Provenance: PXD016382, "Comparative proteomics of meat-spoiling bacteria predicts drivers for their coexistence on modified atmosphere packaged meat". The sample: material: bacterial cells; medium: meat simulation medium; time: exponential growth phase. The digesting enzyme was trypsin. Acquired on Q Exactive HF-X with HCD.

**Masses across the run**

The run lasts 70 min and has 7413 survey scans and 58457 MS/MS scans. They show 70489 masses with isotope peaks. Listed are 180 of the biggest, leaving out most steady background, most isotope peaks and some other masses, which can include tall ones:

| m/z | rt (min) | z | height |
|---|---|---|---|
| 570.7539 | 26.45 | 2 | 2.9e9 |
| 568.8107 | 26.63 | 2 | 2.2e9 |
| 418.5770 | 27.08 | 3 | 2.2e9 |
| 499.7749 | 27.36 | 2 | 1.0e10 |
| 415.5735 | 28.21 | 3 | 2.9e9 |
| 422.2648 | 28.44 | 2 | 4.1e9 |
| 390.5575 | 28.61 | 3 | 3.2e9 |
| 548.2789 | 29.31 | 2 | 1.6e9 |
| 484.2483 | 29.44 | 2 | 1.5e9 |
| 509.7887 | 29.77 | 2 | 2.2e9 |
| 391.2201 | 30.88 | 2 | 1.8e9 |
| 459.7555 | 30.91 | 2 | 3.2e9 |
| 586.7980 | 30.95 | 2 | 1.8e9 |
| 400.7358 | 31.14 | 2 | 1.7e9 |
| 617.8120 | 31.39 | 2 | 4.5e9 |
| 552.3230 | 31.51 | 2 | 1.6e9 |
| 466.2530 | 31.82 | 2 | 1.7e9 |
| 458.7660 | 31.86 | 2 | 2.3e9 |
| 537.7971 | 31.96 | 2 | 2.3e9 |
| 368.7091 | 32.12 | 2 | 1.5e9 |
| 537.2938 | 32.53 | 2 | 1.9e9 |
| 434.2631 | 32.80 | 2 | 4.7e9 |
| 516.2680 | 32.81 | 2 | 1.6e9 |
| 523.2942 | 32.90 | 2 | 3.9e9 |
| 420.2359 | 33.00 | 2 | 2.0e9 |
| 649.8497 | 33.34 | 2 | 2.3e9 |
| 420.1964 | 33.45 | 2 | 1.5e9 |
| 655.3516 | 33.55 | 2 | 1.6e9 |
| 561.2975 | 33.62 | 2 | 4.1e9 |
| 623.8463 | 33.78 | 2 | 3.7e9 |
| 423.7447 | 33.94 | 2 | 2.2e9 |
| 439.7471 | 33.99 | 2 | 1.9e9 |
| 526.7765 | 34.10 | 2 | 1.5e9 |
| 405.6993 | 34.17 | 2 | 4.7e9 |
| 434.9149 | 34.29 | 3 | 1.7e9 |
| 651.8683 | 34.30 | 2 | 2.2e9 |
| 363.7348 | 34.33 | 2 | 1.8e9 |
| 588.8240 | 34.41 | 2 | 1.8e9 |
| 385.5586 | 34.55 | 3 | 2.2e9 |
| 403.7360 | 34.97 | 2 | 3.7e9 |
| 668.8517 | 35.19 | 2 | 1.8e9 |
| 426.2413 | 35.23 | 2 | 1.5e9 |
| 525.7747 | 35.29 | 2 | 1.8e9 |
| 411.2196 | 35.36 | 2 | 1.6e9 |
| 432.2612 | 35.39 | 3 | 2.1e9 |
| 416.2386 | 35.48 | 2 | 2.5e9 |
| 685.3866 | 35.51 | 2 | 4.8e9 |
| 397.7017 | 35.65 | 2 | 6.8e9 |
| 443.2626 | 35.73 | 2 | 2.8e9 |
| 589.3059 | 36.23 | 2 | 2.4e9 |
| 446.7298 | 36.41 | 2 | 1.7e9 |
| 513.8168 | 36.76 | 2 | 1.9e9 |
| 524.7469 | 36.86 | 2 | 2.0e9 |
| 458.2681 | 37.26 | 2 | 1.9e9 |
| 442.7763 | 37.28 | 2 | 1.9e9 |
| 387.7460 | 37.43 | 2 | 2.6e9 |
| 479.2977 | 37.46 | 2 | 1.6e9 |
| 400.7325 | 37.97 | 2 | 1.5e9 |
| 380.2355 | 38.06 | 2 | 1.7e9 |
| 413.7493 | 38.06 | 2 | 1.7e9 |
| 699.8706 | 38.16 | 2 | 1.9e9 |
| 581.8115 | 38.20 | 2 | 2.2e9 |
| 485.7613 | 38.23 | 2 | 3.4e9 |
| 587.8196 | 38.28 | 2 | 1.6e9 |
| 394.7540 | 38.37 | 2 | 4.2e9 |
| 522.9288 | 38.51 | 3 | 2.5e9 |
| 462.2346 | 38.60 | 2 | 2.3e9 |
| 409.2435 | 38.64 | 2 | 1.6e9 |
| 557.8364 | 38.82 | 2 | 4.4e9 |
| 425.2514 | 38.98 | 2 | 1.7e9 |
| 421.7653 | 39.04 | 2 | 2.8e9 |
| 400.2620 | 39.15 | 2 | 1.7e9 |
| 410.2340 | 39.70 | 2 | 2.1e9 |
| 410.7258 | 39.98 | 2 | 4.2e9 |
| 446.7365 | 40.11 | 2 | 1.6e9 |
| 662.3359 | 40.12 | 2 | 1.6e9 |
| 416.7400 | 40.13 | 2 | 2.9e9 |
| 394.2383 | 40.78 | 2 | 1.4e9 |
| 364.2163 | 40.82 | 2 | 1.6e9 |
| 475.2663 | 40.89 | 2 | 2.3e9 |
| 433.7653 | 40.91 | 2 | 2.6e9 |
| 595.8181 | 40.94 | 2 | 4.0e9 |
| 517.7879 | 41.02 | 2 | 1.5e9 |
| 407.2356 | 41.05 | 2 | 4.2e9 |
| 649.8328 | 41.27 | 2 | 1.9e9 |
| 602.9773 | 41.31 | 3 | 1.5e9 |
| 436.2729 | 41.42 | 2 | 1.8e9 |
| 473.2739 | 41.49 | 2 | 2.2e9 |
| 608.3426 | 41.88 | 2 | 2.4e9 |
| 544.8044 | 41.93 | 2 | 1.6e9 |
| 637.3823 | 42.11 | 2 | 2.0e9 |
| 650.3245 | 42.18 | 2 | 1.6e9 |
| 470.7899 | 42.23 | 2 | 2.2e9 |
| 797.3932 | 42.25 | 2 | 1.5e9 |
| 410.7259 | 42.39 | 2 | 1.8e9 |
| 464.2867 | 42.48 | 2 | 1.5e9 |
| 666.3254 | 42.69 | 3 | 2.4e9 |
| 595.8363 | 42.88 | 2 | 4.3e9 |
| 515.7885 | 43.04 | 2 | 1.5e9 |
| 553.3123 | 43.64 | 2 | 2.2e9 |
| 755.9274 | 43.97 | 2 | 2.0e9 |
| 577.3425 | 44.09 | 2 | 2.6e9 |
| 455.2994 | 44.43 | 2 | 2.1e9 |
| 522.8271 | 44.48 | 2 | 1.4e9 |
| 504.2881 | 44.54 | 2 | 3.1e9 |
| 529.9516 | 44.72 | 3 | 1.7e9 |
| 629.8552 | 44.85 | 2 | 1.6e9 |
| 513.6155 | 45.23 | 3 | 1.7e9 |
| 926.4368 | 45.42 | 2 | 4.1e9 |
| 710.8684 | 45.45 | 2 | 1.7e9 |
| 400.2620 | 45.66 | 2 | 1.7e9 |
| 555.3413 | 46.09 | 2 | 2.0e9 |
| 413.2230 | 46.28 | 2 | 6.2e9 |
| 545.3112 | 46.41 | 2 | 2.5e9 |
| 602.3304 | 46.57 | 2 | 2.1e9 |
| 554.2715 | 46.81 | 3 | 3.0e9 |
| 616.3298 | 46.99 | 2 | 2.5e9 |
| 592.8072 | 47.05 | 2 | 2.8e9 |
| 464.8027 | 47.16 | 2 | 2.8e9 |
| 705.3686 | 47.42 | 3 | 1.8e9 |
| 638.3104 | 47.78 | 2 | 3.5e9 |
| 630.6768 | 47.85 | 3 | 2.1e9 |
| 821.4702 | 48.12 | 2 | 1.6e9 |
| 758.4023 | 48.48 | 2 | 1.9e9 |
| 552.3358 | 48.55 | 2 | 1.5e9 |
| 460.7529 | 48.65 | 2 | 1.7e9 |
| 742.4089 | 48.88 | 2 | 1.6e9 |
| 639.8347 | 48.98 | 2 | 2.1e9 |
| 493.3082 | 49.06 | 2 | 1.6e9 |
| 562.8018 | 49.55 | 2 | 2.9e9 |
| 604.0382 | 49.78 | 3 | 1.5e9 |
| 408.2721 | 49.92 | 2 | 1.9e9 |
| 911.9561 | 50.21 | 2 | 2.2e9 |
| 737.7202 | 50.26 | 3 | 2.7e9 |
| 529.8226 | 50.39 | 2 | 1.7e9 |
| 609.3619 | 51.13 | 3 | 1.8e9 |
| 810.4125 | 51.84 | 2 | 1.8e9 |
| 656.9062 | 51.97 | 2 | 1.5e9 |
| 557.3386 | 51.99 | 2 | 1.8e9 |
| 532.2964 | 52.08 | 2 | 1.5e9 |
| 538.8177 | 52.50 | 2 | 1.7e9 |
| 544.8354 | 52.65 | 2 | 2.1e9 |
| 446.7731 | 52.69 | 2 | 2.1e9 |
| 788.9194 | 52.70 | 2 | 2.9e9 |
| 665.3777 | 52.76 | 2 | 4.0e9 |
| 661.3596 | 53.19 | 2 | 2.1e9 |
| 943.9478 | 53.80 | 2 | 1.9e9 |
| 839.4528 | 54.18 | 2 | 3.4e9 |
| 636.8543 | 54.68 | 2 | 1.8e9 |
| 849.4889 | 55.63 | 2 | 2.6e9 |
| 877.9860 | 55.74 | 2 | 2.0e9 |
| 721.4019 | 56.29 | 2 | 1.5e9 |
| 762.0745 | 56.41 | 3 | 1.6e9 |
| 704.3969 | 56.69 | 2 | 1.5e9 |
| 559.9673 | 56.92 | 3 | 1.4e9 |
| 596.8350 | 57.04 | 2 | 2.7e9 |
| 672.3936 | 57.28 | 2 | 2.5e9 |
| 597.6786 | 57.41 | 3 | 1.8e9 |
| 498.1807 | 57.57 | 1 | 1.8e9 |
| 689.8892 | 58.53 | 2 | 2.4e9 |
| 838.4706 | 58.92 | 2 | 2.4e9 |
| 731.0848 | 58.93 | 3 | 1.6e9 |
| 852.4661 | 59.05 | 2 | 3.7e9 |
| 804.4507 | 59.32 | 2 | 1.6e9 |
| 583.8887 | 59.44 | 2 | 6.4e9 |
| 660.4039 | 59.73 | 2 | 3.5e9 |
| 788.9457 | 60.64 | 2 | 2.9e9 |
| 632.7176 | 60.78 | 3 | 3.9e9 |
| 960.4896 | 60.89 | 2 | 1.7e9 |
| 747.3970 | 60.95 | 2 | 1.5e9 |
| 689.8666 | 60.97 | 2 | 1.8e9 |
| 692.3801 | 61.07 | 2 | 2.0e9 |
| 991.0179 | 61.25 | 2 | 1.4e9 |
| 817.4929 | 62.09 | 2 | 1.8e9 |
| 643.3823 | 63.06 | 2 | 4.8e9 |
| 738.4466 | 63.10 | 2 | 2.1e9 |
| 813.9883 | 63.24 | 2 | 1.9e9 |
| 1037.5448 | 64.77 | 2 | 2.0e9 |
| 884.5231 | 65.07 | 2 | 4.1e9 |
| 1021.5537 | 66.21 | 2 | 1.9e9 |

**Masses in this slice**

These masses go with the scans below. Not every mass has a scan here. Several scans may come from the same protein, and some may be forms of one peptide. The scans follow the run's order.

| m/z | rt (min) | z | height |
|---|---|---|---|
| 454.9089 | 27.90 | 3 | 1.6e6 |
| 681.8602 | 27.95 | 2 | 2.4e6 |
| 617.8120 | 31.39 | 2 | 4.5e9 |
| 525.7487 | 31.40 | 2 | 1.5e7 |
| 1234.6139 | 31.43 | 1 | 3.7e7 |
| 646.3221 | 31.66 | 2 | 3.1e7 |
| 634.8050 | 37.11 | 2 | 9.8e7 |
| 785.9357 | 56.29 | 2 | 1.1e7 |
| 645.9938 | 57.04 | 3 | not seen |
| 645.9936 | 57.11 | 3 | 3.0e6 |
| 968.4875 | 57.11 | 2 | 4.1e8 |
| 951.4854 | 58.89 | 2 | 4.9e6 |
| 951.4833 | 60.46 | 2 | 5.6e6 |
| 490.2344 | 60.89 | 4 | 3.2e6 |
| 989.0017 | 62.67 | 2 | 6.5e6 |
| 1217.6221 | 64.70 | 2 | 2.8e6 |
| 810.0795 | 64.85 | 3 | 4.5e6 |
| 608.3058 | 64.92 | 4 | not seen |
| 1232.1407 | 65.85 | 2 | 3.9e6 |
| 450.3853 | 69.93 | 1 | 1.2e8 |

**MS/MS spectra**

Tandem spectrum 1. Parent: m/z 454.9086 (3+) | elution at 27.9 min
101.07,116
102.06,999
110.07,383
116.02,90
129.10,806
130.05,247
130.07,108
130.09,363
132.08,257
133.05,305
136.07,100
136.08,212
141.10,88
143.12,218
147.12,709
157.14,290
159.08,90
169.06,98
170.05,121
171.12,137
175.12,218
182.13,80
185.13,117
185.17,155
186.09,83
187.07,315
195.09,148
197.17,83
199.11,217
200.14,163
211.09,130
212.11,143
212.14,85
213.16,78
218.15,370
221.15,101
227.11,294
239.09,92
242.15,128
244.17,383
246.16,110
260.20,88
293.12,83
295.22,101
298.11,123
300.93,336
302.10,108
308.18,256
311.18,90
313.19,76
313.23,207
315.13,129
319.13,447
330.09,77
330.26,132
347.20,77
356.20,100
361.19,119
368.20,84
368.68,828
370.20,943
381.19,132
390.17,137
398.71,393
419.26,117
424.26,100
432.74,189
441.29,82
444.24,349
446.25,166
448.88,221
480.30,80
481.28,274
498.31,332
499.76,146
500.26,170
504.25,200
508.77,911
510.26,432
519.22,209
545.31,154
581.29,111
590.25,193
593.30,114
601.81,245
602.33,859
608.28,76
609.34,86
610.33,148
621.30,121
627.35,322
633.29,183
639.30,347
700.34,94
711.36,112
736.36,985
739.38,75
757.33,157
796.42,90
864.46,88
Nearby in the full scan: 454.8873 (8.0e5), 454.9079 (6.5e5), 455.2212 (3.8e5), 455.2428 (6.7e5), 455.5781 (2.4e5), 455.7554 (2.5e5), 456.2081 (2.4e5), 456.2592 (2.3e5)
Peaks accounted for: 101.07 (Imm-Q); 102.06 (Imm-E); 129.10 (y1-H2O); 130.09 (y1-NH3); 136.08 (Imm-Y); 147.12 (y1); 182.13 (b2-H2O); 200.14 (b2); 212.14 (b4-H2O++); 218.15 (y2); 221.15 (b4++); 295.22 (b3-H2O); 313.19 (int. ALQ); 313.23 (b3); 315.13 (int. QGE); 347.20 (y3); 368.68 (y6++); 390.17 (int. PEY); 424.26 (b4-NH3); 441.29 (b4); 480.30 (b5-H2O); 481.28 (b5-NH3); 498.31 (b5); 499.76 (b9-H2O++); 500.26 (b9-H2O++ M+1); 508.77 (b9++); 510.26 (y4); 519.22 (int. EPEY); 590.25 (int. PEYEA); 609.34 (b6-H2O); 610.33 (b6-NH3); 621.30 (y5-H2O); 627.35 (b6); 736.36 (y6)
Proposed peptide: KALQGEPEYEAK
Confidence: 99%

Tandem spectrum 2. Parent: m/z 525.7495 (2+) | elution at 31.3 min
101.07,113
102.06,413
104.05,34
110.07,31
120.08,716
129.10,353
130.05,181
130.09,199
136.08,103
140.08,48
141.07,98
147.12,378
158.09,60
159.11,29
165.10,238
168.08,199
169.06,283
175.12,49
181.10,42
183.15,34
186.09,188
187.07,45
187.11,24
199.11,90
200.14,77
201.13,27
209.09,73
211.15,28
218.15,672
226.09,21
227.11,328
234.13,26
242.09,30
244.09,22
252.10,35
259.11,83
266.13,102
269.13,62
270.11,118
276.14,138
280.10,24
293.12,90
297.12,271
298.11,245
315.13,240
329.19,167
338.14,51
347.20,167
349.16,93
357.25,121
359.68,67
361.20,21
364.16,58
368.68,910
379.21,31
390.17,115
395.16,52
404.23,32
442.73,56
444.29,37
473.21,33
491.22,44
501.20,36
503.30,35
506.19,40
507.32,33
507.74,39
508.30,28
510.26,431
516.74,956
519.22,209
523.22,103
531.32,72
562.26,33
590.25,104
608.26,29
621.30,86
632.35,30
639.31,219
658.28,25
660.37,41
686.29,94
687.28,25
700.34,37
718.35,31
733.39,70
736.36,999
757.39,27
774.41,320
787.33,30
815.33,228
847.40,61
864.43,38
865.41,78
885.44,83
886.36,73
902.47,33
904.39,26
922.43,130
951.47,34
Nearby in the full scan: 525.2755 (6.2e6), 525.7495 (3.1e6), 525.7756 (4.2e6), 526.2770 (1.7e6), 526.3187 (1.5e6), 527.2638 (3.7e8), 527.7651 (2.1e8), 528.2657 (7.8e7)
Relative to scan 1, this peptide measures about 312.22 Da lighter. Recurring here: that scan's y1, y2, y3, y4, y6 and y6++. Moved by the same mass: that scan's b5 to 186.09 (b2 here), b6 to 315.13 (b3 here).
Peaks accounted for: 101.07 (a1); 102.06 (Imm-E); 129.10 (y1-H2O); 130.09 (y1-NH3); 136.08 (Imm-Y); 147.12 (y1); 158.09 (a2); 168.08 (b2-H2O); 169.06 (b2-NH3); 186.09 (b2); 187.07 (int. GE); 199.11 (int. EP-CO); 200.14 (y2-H2O); 201.13 (y2-NH3); 209.09 (int. EP-H2O); 218.15 (y2); 227.11 (int. EP); 293.12 (int. EY); 297.12 (b3-H2O); 298.11 (b3-NH3); 315.13 (b3); 329.19 (y3-H2O); 347.20 (y3); 359.68 (y6-H2O++); 364.16 (int. YEA); 368.68 (y6++); 390.17 (int. PEY); 395.16 (b4-NH3); 510.26 (y4); 516.74 (prec-H2O++); 519.22 (int. EPEY); 523.22 (b5-H2O); 590.25 (int. PEYEA); 621.30 (y5-H2O); 639.31 (y5); 686.29 (b6-H2O); 718.35 (y6-H2O); 736.36 (y6); 815.33 (b7-H2O); 847.40 (y7-H2O); 865.41 (y7); 922.43 (y8)
Proposed peptide: QGEPEYEAK
Confidence: 99%

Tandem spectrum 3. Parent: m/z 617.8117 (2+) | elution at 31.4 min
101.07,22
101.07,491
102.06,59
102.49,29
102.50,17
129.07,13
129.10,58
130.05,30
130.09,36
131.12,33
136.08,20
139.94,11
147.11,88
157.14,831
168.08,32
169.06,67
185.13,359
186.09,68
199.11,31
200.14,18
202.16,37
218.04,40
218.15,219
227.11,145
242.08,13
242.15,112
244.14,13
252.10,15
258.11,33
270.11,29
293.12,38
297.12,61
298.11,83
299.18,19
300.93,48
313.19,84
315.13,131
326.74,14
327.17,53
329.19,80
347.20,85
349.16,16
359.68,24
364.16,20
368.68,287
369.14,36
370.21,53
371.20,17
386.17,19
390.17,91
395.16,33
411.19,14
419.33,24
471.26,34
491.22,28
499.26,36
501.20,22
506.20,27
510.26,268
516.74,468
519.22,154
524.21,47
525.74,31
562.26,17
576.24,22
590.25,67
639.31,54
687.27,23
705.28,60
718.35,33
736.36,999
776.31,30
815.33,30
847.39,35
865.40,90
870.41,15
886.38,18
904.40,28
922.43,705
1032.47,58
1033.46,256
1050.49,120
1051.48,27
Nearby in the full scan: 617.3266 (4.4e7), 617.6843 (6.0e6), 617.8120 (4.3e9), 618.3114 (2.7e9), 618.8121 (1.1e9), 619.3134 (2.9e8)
Against scan 1, the neutral mass is about 128.10 Da lighter. The peaks in common include scan 1's y1, y2, y3, y4, y6 and y6++. Moved by the same mass: scan 1's b3 to 185.13 (b2 here), b4 to 313.19 (b3 here), b5 to 370.21 (b4 here), b6 to 499.26 (b5 here).
Peaks accounted for: 101.07 (Imm-Q); 102.06 (Imm-E); 129.10 (y1-H2O); 130.09 (y1-NH3); 136.08 (Imm-Y); 147.11 (y1); 157.14 (a2); 185.13 (b2); 186.09 (int. QG); 199.11 (int. EP-CO); 200.14 (y2-H2O); 218.15 (y2); 227.11 (int. EP); 242.15 (int. LQ); 293.12 (int. EY); 297.12 (int. QGE-H2O); 299.18 (int. LQG); 313.19 (b3); 315.13 (int. QGE); 329.19 (y3-H2O); 347.20 (y3); 359.68 (y6-H2O++); 364.16 (int. YEA); 368.68 (y6++); 370.21 (b4); 390.17 (int. PEY); 471.26 (a5); 499.26 (b5); 510.26 (y4); 516.74 (y9-H2O++); 519.22 (int. EPEY); 525.74 (y9++); 590.25 (int. PEYEA); 639.31 (y5); 718.35 (y6-H2O); 736.36 (y6); 847.39 (y7-H2O); 865.40 (y7); 870.41 (b8-H2O); 922.43 (y8); 1032.47 (y9-H2O); 1033.46 (y9-NH3); 1050.49 (y9)
Proposed peptide: ALQGEPEYEAK
Confidence: 99%

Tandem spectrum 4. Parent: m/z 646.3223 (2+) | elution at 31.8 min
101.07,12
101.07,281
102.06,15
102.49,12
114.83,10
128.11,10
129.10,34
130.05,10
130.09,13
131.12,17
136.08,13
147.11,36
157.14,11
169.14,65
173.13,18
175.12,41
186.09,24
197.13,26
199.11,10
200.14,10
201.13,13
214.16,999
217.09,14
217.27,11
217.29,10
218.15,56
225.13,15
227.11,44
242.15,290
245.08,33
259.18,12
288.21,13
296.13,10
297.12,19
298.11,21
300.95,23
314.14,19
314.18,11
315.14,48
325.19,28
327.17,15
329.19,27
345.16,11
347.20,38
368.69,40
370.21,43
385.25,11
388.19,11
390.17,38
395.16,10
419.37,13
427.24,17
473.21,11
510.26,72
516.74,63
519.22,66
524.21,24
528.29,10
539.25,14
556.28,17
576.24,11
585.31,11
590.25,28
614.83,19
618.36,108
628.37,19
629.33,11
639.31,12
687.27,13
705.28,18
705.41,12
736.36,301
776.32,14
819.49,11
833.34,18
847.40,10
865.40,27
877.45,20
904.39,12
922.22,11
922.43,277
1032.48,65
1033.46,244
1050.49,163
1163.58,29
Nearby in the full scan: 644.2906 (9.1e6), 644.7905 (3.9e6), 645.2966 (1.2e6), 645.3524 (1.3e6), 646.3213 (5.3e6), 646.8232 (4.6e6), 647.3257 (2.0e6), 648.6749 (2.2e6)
Against scan 3, the neutral mass is about 57.02 Da heavier. Shared peaks include scan 3's y3, y4, y5, y6, y6++, y7, y8 and y9. Shifted by that mass: scan 3's b2 to 242.15, b3 to 370.21, b4 to 427.24, b5 to 556.28.
Peaks accounted for: 101.07 (a1); 102.06 (Imm-E); 129.10 (y1-H2O); 130.09 (y1-NH3); 136.08 (Imm-Y); 147.11 (y1); 186.09 (int. QG); 199.11 (int. EP-CO); 200.14 (y2-H2O); 201.13 (y2-NH3); 214.16 (a2); 218.15 (y2); 227.11 (int. EP); 242.15 (b2); 297.12 (int. QGE-H2O); 315.14 (int. QGE); 329.19 (y3-H2O); 347.20 (y3); 368.69 (y6++); 370.21 (b3); 390.17 (int. PEY); 427.24 (b4); 510.26 (y4); 516.74 (y9-H2O++); 519.22 (int. EPEY); 528.29 (a5); 539.25 (b5-NH3); 556.28 (b5); 590.25 (int. PEYEA); 639.31 (y5); 736.36 (y6); 847.40 (y7-H2O); 865.40 (y7); 922.43 (y8); 1032.48 (y9-H2O); 1033.46 (y9-NH3); 1050.49 (y9); 1163.58 (y10)
Proposed peptide: (cam)-ALQGEPEYEAK
Confidence: 65%
Alternative assignments: something unlisted [35%]

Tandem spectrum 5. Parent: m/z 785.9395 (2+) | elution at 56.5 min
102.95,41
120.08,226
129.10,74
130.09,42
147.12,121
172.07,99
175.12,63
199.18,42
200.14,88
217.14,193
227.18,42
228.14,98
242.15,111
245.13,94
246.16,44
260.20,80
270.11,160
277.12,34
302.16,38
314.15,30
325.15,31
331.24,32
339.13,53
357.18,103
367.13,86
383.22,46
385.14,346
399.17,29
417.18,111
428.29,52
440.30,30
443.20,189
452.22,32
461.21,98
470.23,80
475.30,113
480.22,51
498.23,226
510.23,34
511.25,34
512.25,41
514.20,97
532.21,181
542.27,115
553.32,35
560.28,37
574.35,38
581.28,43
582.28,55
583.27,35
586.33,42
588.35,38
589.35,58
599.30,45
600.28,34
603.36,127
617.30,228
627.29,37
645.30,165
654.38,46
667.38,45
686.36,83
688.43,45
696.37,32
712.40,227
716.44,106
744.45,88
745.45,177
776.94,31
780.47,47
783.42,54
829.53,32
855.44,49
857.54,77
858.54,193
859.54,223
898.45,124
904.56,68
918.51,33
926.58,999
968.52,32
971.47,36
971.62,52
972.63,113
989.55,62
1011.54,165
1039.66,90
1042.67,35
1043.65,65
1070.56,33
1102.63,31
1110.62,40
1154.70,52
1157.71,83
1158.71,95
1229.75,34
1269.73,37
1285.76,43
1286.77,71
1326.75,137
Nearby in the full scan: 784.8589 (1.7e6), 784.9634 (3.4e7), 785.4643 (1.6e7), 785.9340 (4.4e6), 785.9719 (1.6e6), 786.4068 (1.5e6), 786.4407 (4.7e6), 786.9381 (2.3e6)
Peaks accounted for: 120.08 (Imm-F); 129.10 (y1-H2O); 130.09 (y1-NH3); 147.12 (y1); 217.14 (a2); 245.13 (b2); 260.20 (y2); 270.11 (int. PGD); 302.16 (b3); 331.24 (y3); 385.14 (int. PGDD); 399.17 (b4-H2O); 417.18 (b4); 475.30 (y5); 498.23 (int. PGDDI); 514.20 (b5-H2O); 532.21 (b5); 586.33 (y6-NH3); 603.36 (y6); 617.30 (a6); 627.29 (b6-H2O); 645.30 (b6); 712.40 (y14++); 716.44 (y7); 776.94 (prec-H2O++); 829.53 (y8); 855.44 (b8); 926.58 (y9); 968.52 (b9); 1039.66 (y10); 1154.70 (y11); 1269.73 (y12); 1326.75 (y13)
Proposed peptide: FPGDDIPIIQGSALK
Confidence: 99%

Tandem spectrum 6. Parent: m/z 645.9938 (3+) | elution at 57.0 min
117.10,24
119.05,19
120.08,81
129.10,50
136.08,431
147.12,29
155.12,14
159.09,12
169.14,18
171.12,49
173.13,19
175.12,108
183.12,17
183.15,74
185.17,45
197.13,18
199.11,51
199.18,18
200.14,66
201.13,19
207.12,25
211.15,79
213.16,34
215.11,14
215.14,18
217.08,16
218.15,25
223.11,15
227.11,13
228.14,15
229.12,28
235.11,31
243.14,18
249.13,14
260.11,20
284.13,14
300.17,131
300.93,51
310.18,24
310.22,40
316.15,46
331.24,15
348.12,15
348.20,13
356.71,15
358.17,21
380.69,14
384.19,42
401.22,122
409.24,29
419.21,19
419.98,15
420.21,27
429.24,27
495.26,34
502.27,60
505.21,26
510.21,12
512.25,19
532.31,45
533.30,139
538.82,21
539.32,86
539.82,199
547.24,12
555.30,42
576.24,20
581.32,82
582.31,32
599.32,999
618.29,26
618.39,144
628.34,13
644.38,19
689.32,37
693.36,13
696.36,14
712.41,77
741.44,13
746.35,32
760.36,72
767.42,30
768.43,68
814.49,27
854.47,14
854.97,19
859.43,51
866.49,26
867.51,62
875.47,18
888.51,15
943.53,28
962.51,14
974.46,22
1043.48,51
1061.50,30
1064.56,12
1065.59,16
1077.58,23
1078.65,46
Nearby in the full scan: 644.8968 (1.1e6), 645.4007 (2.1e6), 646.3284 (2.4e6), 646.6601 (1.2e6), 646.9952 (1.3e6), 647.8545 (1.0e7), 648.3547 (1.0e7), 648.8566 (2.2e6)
Peaks accounted for: 136.08 (Imm-Y); 171.12 (int. AV); 175.12 (y1); 183.15 (int. IP-CO); 199.11 (int. PT); 201.13 (a2); 211.15 (int. IP); 215.11 (int. VD); 215.14 (int. EL-CO); 227.11 (int. PE); 229.12 (b2); 243.14 (int. EL); 300.17 (y5++); 348.20 (y6-NH3++); 356.71 (y6++); 358.17 (b3); 384.19 (y3-NH3); 401.22 (y3); 502.27 (y4); 505.21 (int. DELM(ox)); 581.32 (y5-H2O); 599.32 (y5); 618.29 (b5); 689.32 (b6); 696.36 (b7-CH4SO); 712.41 (y6); 760.36 (b7); 859.43 (b8); 875.47 (y7); 962.51 (y8); 974.46 (b9); 1043.48 (b10-H2O); 1061.50 (b10)
Proposed peptide: IDELM(ox)AAVDSYIPTPER
Confidence: 99%

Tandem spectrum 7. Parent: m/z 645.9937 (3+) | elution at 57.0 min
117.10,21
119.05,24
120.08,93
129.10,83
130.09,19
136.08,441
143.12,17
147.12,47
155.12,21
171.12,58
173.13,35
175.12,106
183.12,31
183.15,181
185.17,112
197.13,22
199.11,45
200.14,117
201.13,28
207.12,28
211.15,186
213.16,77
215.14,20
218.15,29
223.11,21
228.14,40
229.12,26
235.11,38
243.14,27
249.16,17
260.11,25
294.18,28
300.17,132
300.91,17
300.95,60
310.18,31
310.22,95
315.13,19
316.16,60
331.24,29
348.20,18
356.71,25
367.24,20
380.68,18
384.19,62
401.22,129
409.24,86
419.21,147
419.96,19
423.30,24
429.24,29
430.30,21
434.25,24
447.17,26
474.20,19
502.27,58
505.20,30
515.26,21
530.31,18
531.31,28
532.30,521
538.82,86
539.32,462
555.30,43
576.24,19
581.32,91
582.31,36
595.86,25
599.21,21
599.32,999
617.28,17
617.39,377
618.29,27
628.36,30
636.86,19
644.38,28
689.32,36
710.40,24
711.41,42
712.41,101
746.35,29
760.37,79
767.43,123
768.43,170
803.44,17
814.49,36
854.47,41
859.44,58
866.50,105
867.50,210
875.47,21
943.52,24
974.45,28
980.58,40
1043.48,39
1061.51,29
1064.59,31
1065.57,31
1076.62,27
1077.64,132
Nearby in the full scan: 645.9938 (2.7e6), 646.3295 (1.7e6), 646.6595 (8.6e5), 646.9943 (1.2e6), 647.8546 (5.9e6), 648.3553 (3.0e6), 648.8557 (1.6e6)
The same precursor as scan 6 and at about the same time. The peaks in common include that scan's y1, y3, y4, y5, y5++, y6, y6++ and y7.
Peaks accounted for: 136.08 (Imm-Y); 175.12 (y1); 201.13 (a2); 229.12 (b2); 300.17 (y5++); 348.20 (y6-NH3++); 356.71 (y6++); 384.19 (y3-NH3); 401.22 (y3); 429.24 (y7-H2O++); 502.27 (y4); 505.20 (int. DELM(ox)); 581.32 (y5-H2O); 599.32 (y5); 618.29 (b5); 689.32 (b6); 712.41 (y6); 760.37 (b7); 859.44 (b8); 875.47 (y7); 1043.48 (b10-H2O); 1061.51 (b10)
Proposed peptide: IDELM(ox)AAVDSYIPTPER
Confidence: 99%

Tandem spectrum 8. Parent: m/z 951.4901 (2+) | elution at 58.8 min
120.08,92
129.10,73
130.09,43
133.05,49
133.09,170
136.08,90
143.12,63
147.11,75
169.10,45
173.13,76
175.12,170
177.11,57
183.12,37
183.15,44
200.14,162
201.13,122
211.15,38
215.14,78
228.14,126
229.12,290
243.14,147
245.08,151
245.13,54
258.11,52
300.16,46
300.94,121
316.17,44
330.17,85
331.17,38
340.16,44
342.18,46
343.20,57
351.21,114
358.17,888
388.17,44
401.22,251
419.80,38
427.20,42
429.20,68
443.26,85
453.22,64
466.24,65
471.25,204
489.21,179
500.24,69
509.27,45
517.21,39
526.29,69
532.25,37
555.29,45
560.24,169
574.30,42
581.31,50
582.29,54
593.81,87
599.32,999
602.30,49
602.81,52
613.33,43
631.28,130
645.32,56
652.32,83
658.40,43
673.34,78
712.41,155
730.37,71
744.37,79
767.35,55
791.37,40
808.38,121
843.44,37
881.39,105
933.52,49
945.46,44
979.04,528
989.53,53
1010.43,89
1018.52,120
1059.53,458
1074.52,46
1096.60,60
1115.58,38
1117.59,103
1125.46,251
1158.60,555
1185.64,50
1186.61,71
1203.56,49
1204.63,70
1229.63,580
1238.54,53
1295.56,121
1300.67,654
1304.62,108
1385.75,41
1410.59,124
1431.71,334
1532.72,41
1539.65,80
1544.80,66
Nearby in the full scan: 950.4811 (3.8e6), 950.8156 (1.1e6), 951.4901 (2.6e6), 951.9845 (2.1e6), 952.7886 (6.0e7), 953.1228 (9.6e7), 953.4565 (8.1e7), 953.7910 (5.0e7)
Against scan 7, this peptide measures about 33.99 Da lighter. The peaks in common include scan 7's b2, y1, y3, y5 and y6.
Peaks accounted for: 136.08 (Imm-Y); 175.12 (y1); 183.15 (int. IP-CO); 201.13 (a2); 211.15 (int. IP); 215.14 (int. EL-CO); 229.12 (b2); 243.14 (int. EL); 245.08 (int. DE); 245.13 (int. LM); 316.17 (int. LMA); 330.17 (a3); 340.16 (b3-H2O); 358.17 (b3); 401.22 (y3); 443.26 (a4); 471.25 (b4); 489.21 (int. DELM); 574.30 (a5); 581.31 (y5-H2O); 582.29 (y5-NH3); 599.32 (y5); 602.30 (b5); 673.34 (b6); 712.41 (y6); 744.37 (b7); 843.44 (b8); 1059.53 (y9); 1158.60 (y10); 1229.63 (y11); 1300.67 (y12); 1431.71 (y13); 1544.80 (y14)
Proposed peptide: IDELMAAVD(-h2o)SYIPTPER
Confidence: 55%
Alternative assignments: IDELMAAVDS(-h2o)YIPTPER [35%]
These differ only in where the modification sits.

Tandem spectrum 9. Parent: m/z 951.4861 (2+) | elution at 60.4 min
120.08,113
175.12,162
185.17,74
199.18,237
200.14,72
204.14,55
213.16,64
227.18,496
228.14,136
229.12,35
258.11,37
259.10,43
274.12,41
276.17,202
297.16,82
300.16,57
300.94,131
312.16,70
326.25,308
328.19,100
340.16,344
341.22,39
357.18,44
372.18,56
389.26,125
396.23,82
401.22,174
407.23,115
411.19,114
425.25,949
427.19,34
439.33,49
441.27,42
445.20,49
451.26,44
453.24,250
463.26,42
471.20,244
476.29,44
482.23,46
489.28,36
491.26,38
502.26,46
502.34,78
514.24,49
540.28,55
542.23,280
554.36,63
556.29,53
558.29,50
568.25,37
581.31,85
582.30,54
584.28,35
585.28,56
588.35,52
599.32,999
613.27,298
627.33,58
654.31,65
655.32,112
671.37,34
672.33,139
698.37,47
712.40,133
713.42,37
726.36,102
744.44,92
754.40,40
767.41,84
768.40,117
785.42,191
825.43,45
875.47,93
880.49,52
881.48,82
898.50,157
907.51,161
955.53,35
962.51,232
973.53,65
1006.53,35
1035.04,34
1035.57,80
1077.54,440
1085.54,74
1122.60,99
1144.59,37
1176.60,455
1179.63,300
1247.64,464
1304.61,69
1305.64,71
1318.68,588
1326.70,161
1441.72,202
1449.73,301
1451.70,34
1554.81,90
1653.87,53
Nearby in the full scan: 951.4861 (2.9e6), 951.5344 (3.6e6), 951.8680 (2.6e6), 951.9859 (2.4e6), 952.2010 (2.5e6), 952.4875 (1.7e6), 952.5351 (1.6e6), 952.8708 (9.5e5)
Relative to scan 7, the neutral mass is about 34.00 Da lighter. Shared peaks include that scan's b2, y1, y3, y4, y5, y6 and y7. Shifted by that mass: that scan's b5 to 584.28, b6 to 655.32, b7 to 726.36, b8 to 825.43.
Peaks accounted for: 175.12 (y1); 229.12 (b2); 274.12 (int. MAA); 312.16 (a3); 340.16 (b3); 357.18 (int. AAVD); 401.22 (y3); 425.25 (a4); 453.24 (b4); 471.20 (int. DE(-h2o)LM); 502.26 (y4); 556.29 (a5); 581.31 (y5-H2O); 582.30 (y5-NH3); 584.28 (b5); 599.32 (y5); 627.33 (a6); 655.32 (b6); 712.40 (y6); 726.36 (b7); 825.43 (b8); 875.47 (y7); 962.51 (y8); 1077.54 (y9); 1176.60 (y10); 1247.64 (y11); 1318.68 (y12); 1449.73 (y13)
Proposed peptide: IDE(-h2o)LMAAVDSYIPTPER
Confidence: 75%
Alternative assignments: ID(-h2o)ELMAAVDSYIPTPER [15%]
These differ only in where the modification sits.

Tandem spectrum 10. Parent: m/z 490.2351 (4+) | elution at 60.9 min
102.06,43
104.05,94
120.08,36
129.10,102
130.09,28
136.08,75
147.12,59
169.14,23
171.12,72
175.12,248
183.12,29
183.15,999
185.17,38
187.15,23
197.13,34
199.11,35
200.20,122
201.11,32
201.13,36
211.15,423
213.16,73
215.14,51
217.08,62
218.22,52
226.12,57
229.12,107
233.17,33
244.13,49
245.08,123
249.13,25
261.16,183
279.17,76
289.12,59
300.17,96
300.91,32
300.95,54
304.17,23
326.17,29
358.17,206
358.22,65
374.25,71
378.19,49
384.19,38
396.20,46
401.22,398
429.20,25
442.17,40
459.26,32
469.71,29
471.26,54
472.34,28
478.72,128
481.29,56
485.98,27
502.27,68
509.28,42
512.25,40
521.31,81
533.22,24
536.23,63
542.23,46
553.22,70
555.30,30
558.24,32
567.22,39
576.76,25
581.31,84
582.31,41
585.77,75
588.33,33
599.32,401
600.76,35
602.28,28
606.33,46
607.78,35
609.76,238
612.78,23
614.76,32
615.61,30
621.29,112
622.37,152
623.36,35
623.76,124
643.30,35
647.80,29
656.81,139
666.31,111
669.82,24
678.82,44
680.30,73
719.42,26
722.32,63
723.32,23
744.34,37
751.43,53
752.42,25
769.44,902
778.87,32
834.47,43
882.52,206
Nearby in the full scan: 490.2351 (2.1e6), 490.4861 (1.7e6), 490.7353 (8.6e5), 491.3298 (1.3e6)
Relative to scan 6, the neutral mass is about 21.95 Da heavier. Recurring here: scan 6's b2, b3, y1, y3, y4, y5 and y5++.
Peaks accounted for: 102.06 (Imm-E); 104.05 (Imm-M); 136.08 (Imm-Y); 175.12 (y1); 201.11 (y3++); 201.13 (a2); 229.12 (b2); 300.17 (y5++); 304.17 (y2); 358.17 (b3); 384.19 (y3-NH3); 401.22 (y3); 471.26 (b4); 485.98 (prec-NH3++++); 502.27 (y4); 558.24 (y9++); 581.31 (y5-H2O); 599.32 (y5); 602.28 (b5); 607.78 (y10++); 643.30 (y11++); 669.82 (y12-H2O++); 678.82 (y12++); 744.34 (y13++)
Proposed peptide: IDELMAAVDSYIPTPER with a calcium ion in place of two protons (+37.947 Da) (unlocalised)
Confidence: 90%

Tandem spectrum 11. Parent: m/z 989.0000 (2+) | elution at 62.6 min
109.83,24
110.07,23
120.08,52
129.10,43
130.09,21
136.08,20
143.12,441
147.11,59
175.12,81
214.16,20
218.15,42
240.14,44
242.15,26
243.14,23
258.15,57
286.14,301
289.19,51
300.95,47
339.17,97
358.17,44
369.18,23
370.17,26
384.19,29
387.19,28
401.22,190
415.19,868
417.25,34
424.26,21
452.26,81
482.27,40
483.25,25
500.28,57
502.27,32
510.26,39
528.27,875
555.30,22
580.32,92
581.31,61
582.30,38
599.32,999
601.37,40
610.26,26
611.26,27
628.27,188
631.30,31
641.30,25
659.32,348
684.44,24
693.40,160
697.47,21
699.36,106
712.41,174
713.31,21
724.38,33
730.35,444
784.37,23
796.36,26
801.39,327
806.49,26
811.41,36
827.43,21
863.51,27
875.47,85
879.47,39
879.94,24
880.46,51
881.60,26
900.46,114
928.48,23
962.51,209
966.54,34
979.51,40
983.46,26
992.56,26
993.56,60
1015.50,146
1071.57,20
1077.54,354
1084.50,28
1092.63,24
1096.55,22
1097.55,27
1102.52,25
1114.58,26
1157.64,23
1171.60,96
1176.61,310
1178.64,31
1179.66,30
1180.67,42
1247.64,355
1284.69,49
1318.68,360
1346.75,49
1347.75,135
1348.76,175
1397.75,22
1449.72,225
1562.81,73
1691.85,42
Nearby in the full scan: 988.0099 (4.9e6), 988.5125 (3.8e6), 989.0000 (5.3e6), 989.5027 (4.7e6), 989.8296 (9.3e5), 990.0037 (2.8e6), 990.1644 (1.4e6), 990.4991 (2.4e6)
Against scan 10, this peptide measures about 19.07 Da heavier. Recurring here: that scan's y1, y3, y4 and y5.
Peaks accounted for: 136.08 (Imm-Y); 143.12 (a1); 175.12 (y1); 242.15 (int. AAV); 243.14 (int. EL); 258.15 (a2); 286.14 (b2); 358.17 (int. DEL); 384.19 (y3-NH3); 387.19 (a3); 401.22 (y3); 415.19 (b3); 500.28 (a4); 502.27 (y4); 510.26 (b4-H2O); 528.27 (b4); 581.31 (y5-H2O); 582.30 (y5-NH3); 599.32 (y5); 641.30 (b5-H2O); 659.32 (b5); 712.41 (y6); 730.35 (b6); 801.39 (b7); 875.47 (y7); 900.46 (b8); 962.51 (y8); 1077.54 (y9); 1084.50 (b10-H2O); 1102.52 (b10); 1176.61 (y10); 1247.64 (y11); 1318.68 (y12); 1449.72 (y13); 1562.81 (y14); 1691.85 (y15)
Proposed peptide: (cam)-IDELMAAVDSYIPTPER
Confidence: 75%
Alternative assignments: something unlisted [25%]

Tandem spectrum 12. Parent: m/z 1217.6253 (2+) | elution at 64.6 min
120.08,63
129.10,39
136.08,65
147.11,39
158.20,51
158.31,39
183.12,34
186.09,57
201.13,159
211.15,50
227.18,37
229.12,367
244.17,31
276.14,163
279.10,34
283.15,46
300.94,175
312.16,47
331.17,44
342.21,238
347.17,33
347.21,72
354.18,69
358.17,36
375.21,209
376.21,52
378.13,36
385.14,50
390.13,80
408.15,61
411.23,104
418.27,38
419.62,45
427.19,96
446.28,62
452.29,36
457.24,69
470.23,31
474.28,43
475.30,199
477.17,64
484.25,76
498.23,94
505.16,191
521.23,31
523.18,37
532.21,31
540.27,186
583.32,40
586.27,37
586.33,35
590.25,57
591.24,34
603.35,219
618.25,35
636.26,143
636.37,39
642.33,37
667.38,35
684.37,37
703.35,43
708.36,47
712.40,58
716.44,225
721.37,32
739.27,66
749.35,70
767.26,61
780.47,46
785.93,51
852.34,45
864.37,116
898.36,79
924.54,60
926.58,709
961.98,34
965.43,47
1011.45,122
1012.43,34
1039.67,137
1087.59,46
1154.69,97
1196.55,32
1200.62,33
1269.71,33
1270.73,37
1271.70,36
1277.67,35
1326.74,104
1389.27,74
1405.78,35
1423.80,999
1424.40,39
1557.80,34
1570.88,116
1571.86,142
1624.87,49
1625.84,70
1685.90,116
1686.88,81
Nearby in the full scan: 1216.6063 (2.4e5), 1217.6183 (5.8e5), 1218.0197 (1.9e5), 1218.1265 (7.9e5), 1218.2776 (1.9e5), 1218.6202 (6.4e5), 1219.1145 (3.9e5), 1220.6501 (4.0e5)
Compared with scan 5, this peptide measures about 863.37 Da heavier. Shared peaks include that scan's y6, y7, y9, y10, y11, y12, y13 and y14++.
Peaks accounted for: 120.08 (Imm-F); 129.10 (y1-H2O); 136.08 (Imm-Y); 147.11 (y1); 186.09 (int. QG); 201.13 (a2); 211.15 (int. IP); 227.18 (int. LL); 229.12 (b2); 279.10 (int. YD); 342.21 (b3); 358.17 (int. LS(fo)E); 385.14 (int. PGDD); 390.13 (int. S(fo)EY-H2O); 408.15 (int. S(fo)EY); 418.27 (y4); 452.29 (int. PIIQ); 457.24 (b4); 475.30 (y5); 498.23 (int. PGDDI); 523.18 (int. S(fo)EYD); 586.27 (b5); 586.33 (y6-NH3); 603.35 (y6); 712.40 (y14++); 716.44 (y7); 749.35 (b6); 785.93 (y15++); 864.37 (b7); 926.58 (y9); 1011.45 (b8); 1039.67 (y10); 1154.69 (y11); 1269.71 (y12); 1326.74 (y13); 1405.78 (y14-H2O); 1423.80 (y14); 1570.88 (y15); 1685.90 (y16)
Proposed peptide: DLLS(fo)EYDFPGDDIPIIQGSALK
Confidence: 60%
Alternative assignments: something unlisted [40%]

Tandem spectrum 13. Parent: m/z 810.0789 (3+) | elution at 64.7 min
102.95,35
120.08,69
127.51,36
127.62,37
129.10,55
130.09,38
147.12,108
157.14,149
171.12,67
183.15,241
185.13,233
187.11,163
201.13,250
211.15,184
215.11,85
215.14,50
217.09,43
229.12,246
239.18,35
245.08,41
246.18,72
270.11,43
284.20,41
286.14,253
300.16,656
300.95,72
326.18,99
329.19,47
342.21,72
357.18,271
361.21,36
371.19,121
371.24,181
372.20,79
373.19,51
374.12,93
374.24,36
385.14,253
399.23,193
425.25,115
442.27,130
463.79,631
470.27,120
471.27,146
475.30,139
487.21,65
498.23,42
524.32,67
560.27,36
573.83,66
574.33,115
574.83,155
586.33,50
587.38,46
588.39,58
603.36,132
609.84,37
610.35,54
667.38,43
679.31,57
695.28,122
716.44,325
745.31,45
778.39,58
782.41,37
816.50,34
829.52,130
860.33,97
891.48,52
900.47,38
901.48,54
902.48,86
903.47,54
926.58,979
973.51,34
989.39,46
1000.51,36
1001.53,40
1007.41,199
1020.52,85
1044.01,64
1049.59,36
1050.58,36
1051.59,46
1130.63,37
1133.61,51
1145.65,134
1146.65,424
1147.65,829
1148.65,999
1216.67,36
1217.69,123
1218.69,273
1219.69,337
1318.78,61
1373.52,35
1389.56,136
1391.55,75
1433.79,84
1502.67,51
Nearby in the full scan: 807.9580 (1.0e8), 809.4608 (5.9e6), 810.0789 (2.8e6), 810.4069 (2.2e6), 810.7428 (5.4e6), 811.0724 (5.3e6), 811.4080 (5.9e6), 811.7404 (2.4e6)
Peaks accounted for: 120.08 (Imm-F); 129.10 (y1-H2O); 130.09 (y1-NH3); 147.12 (y1); 201.13 (a2); 229.12 (b2); 270.11 (int. PGD); 326.18 (int. DIP); 329.19 (int. GSAL); 342.21 (b3); 385.14 (int. PGDD); 463.79 (y9++); 475.30 (y5); 498.23 (int. PGDDI); 586.33 (y6-NH3); 603.36 (y6); 716.44 (y7); 829.52 (y8); 926.58 (y9); 1000.51 (y18++); 1044.01 (y19++); 1389.56 (b12)
Proposed peptide: DLLSEYDFPGDDIPIIQGSALK and a sodium ion in place of a proton (+21.982 Da), position not fixed by the fragments
Confidence: 40%
Alternative assignments: something unlisted [60%]

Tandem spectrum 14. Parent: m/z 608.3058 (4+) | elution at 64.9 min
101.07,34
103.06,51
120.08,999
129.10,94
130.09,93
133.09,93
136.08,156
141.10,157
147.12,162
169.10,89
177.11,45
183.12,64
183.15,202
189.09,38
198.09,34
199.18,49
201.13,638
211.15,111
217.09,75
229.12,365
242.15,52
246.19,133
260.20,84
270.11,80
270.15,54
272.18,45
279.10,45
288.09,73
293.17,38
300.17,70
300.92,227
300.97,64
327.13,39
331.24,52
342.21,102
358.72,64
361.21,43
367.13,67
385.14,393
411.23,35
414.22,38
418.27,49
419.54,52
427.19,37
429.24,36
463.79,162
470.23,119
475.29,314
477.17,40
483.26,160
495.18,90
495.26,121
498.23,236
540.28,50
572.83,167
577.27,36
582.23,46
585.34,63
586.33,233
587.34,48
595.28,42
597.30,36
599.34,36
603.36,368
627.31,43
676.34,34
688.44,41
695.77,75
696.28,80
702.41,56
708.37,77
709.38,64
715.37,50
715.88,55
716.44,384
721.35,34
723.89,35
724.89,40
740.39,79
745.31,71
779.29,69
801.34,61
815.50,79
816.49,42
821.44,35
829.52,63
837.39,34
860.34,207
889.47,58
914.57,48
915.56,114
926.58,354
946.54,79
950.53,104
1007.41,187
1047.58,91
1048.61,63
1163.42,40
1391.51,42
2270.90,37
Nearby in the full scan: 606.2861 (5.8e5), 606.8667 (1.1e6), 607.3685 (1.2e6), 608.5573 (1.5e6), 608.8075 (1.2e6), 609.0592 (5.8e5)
Compared with scan 5, the neutral mass is about 859.33 Da heavier. Recurring here: that scan's y1, y2, y3, y5, y6, y7, y8 and y9.
Peaks accounted for: 101.07 (Imm-Q); 120.08 (Imm-F); 129.10 (y1-H2O); 130.09 (y1-NH3); 136.08 (Imm-Y); 147.12 (y1); 183.15 (int. IP-CO); 201.13 (a2); 211.15 (int. IP); 229.12 (b2); 242.15 (int. IQ); 260.20 (y2); 270.11 (int. PGD); 279.10 (int. YD); 288.09 (int. GDD); 293.17 (y6-H2O++); 331.24 (y3); 342.21 (b3); 358.72 (y7++); 385.14 (int. PGDD); 411.23 (b4-H2O); 418.27 (y4); 429.24 (b4); 463.79 (y9++); 475.29 (y5); 498.23 (int. PGDDI); 582.23 (b5); 585.34 (y6-H2O); 586.33 (y6-NH3); 595.28 (int. PGDDIP); 603.36 (y6); 716.44 (y7); 745.31 (b6); 829.52 (y8); 860.34 (b7); 926.58 (y9); 1007.41 (b8)
Proposed peptide: DLLSEYDFPGDDIPIIQGSALK plus an aluminium ion in place of three protons (+23.958 Da), site not determined
Confidence: 90%

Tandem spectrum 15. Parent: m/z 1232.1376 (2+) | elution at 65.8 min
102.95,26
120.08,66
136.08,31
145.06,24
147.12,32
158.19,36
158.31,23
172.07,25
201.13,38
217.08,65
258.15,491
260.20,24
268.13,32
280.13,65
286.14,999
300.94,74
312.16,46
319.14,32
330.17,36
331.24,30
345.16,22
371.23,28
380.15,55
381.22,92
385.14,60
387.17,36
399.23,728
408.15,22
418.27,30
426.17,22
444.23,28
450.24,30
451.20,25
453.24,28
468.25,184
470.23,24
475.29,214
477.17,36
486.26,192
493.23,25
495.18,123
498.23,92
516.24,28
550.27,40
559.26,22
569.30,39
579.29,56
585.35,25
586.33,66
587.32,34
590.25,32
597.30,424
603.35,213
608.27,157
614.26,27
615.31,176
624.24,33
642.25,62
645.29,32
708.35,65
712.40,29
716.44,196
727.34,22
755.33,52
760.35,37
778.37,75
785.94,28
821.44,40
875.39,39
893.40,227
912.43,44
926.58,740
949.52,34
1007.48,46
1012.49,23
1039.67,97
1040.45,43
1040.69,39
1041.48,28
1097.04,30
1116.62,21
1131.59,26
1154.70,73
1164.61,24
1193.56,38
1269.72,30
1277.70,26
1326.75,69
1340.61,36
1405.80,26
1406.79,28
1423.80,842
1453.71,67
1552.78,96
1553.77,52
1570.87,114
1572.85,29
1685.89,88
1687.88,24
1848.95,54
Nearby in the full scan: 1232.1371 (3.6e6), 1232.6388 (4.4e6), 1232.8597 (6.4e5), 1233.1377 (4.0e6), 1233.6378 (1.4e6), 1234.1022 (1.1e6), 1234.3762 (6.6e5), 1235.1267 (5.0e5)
Compared with scan 14, the neutral mass is about 33.07 Da heavier. Recurring here: scan 14's y1, y2, y3, y4, y5, y6, y7 and y9. Shifted by that mass: scan 14's b5 to 615.31, b6 to 778.37, b7 to 893.40.
Peaks accounted for: 120.08 (Imm-F); 136.08 (Imm-Y); 145.06 (a1); 147.12 (y1); 201.13 (int. LS); 217.08 (int. SE); 258.15 (a2); 260.20 (y2); 268.13 (b2-H2O); 286.14 (b2); 312.16 (int. LSE-H2O); 330.17 (int. LSE); 331.24 (y3); 371.23 (a3); 380.15 (int. SEY); 381.22 (b3-H2O); 385.14 (int. PGDD); 399.23 (b3); 408.15 (int. EYD); 418.27 (y4); 426.17 (int. YDF); 468.25 (b4-H2O); 475.29 (y5); 486.26 (b4); 493.23 (int. LSEY); 495.18 (int. SEYD); 498.23 (int. PGDDI); 585.35 (y6-H2O); 586.33 (y6-NH3); 597.30 (b5-H2O); 603.35 (y6); 615.31 (b5); 712.40 (y14++); 716.44 (y7); 778.37 (b6); 785.94 (y15++); 875.39 (b7-H2O); 893.40 (b7); 926.58 (y9); 1039.67 (y10); 1154.70 (y11); 1269.72 (y12); 1326.75 (y13); 1405.80 (y14-H2O); 1406.79 (y14-H2O M+1); 1423.80 (y14); 1570.87 (y15); 1685.89 (y16); 1848.95 (y17)
Proposed peptide: (cam)-DLLSEYDFPGDDIPIIQGSALK
Confidence: 75%
Alternative assignments: something unlisted [25%]

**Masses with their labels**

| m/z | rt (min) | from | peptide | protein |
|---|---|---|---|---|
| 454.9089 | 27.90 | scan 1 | KALQGEPEYEAK | tuf |
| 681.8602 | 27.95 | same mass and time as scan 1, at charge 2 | KALQGEPEYEAK | tuf |
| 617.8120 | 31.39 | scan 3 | ALQGEPEYEAK | tuf |
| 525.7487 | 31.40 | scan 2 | QGEPEYEAK | tuf |
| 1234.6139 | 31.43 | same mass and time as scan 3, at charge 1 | ALQGEPEYEAK | tuf |
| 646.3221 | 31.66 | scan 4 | (cam)-ALQGEPEYEAK (uncertain) | tuf, if the peptide is right |
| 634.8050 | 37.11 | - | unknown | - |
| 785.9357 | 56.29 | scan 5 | FPGDDIPIIQGSALK | tuf |
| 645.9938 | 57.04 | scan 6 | IDELM(ox)AAVDSYIPTPER | tuf |
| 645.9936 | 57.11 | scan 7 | IDELM(ox)AAVDSYIPTPER | tuf |
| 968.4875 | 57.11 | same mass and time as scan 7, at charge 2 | IDELM(ox)AAVDSYIPTPER | tuf |
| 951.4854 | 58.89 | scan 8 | IDELMAAVD(-h2o)SYIPTPER (site uncertain) | tuf |
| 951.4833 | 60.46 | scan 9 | IDE(-h2o)LMAAVDSYIPTPER (site uncertain) | tuf |
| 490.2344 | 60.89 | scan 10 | IDELMAAVDSYIPTPER + a calcium ion in place of two protons (+37.947 Da) (site open) | tuf |
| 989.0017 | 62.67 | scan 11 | (cam)-IDELMAAVDSYIPTPER (uncertain) | tuf, if the peptide is right |
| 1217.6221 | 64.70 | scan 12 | DLLS(fo)EYDFPGDDIPIIQGSALK (uncertain) | tuf, if the peptide is right |
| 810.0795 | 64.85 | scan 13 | DLLSEYDFPGDDIPIIQGSALK + a sodium ion in place of a proton (+21.982 Da) (site open) (only a guess) | tuf, if the peptide is right |
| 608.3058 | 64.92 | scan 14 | DLLSEYDFPGDDIPIIQGSALK with an aluminium ion in place of three protons (+23.958 Da) (unlocalised) | tuf |
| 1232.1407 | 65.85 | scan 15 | (cam)-DLLSEYDFPGDDIPIIQGSALK (uncertain) | tuf, if the peptide is right |
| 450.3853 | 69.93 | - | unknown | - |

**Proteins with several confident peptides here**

- Scans 1, 2, 3, 5, 6, 7, 8, 9, 10 and 14: 6 peptides of Elongation factor Tu (tuf, A0A1D2KGU1). These scans cover residues 156-205 of its 394 residues. Scans 4, 11, 12, 13 and 15 may belong here too.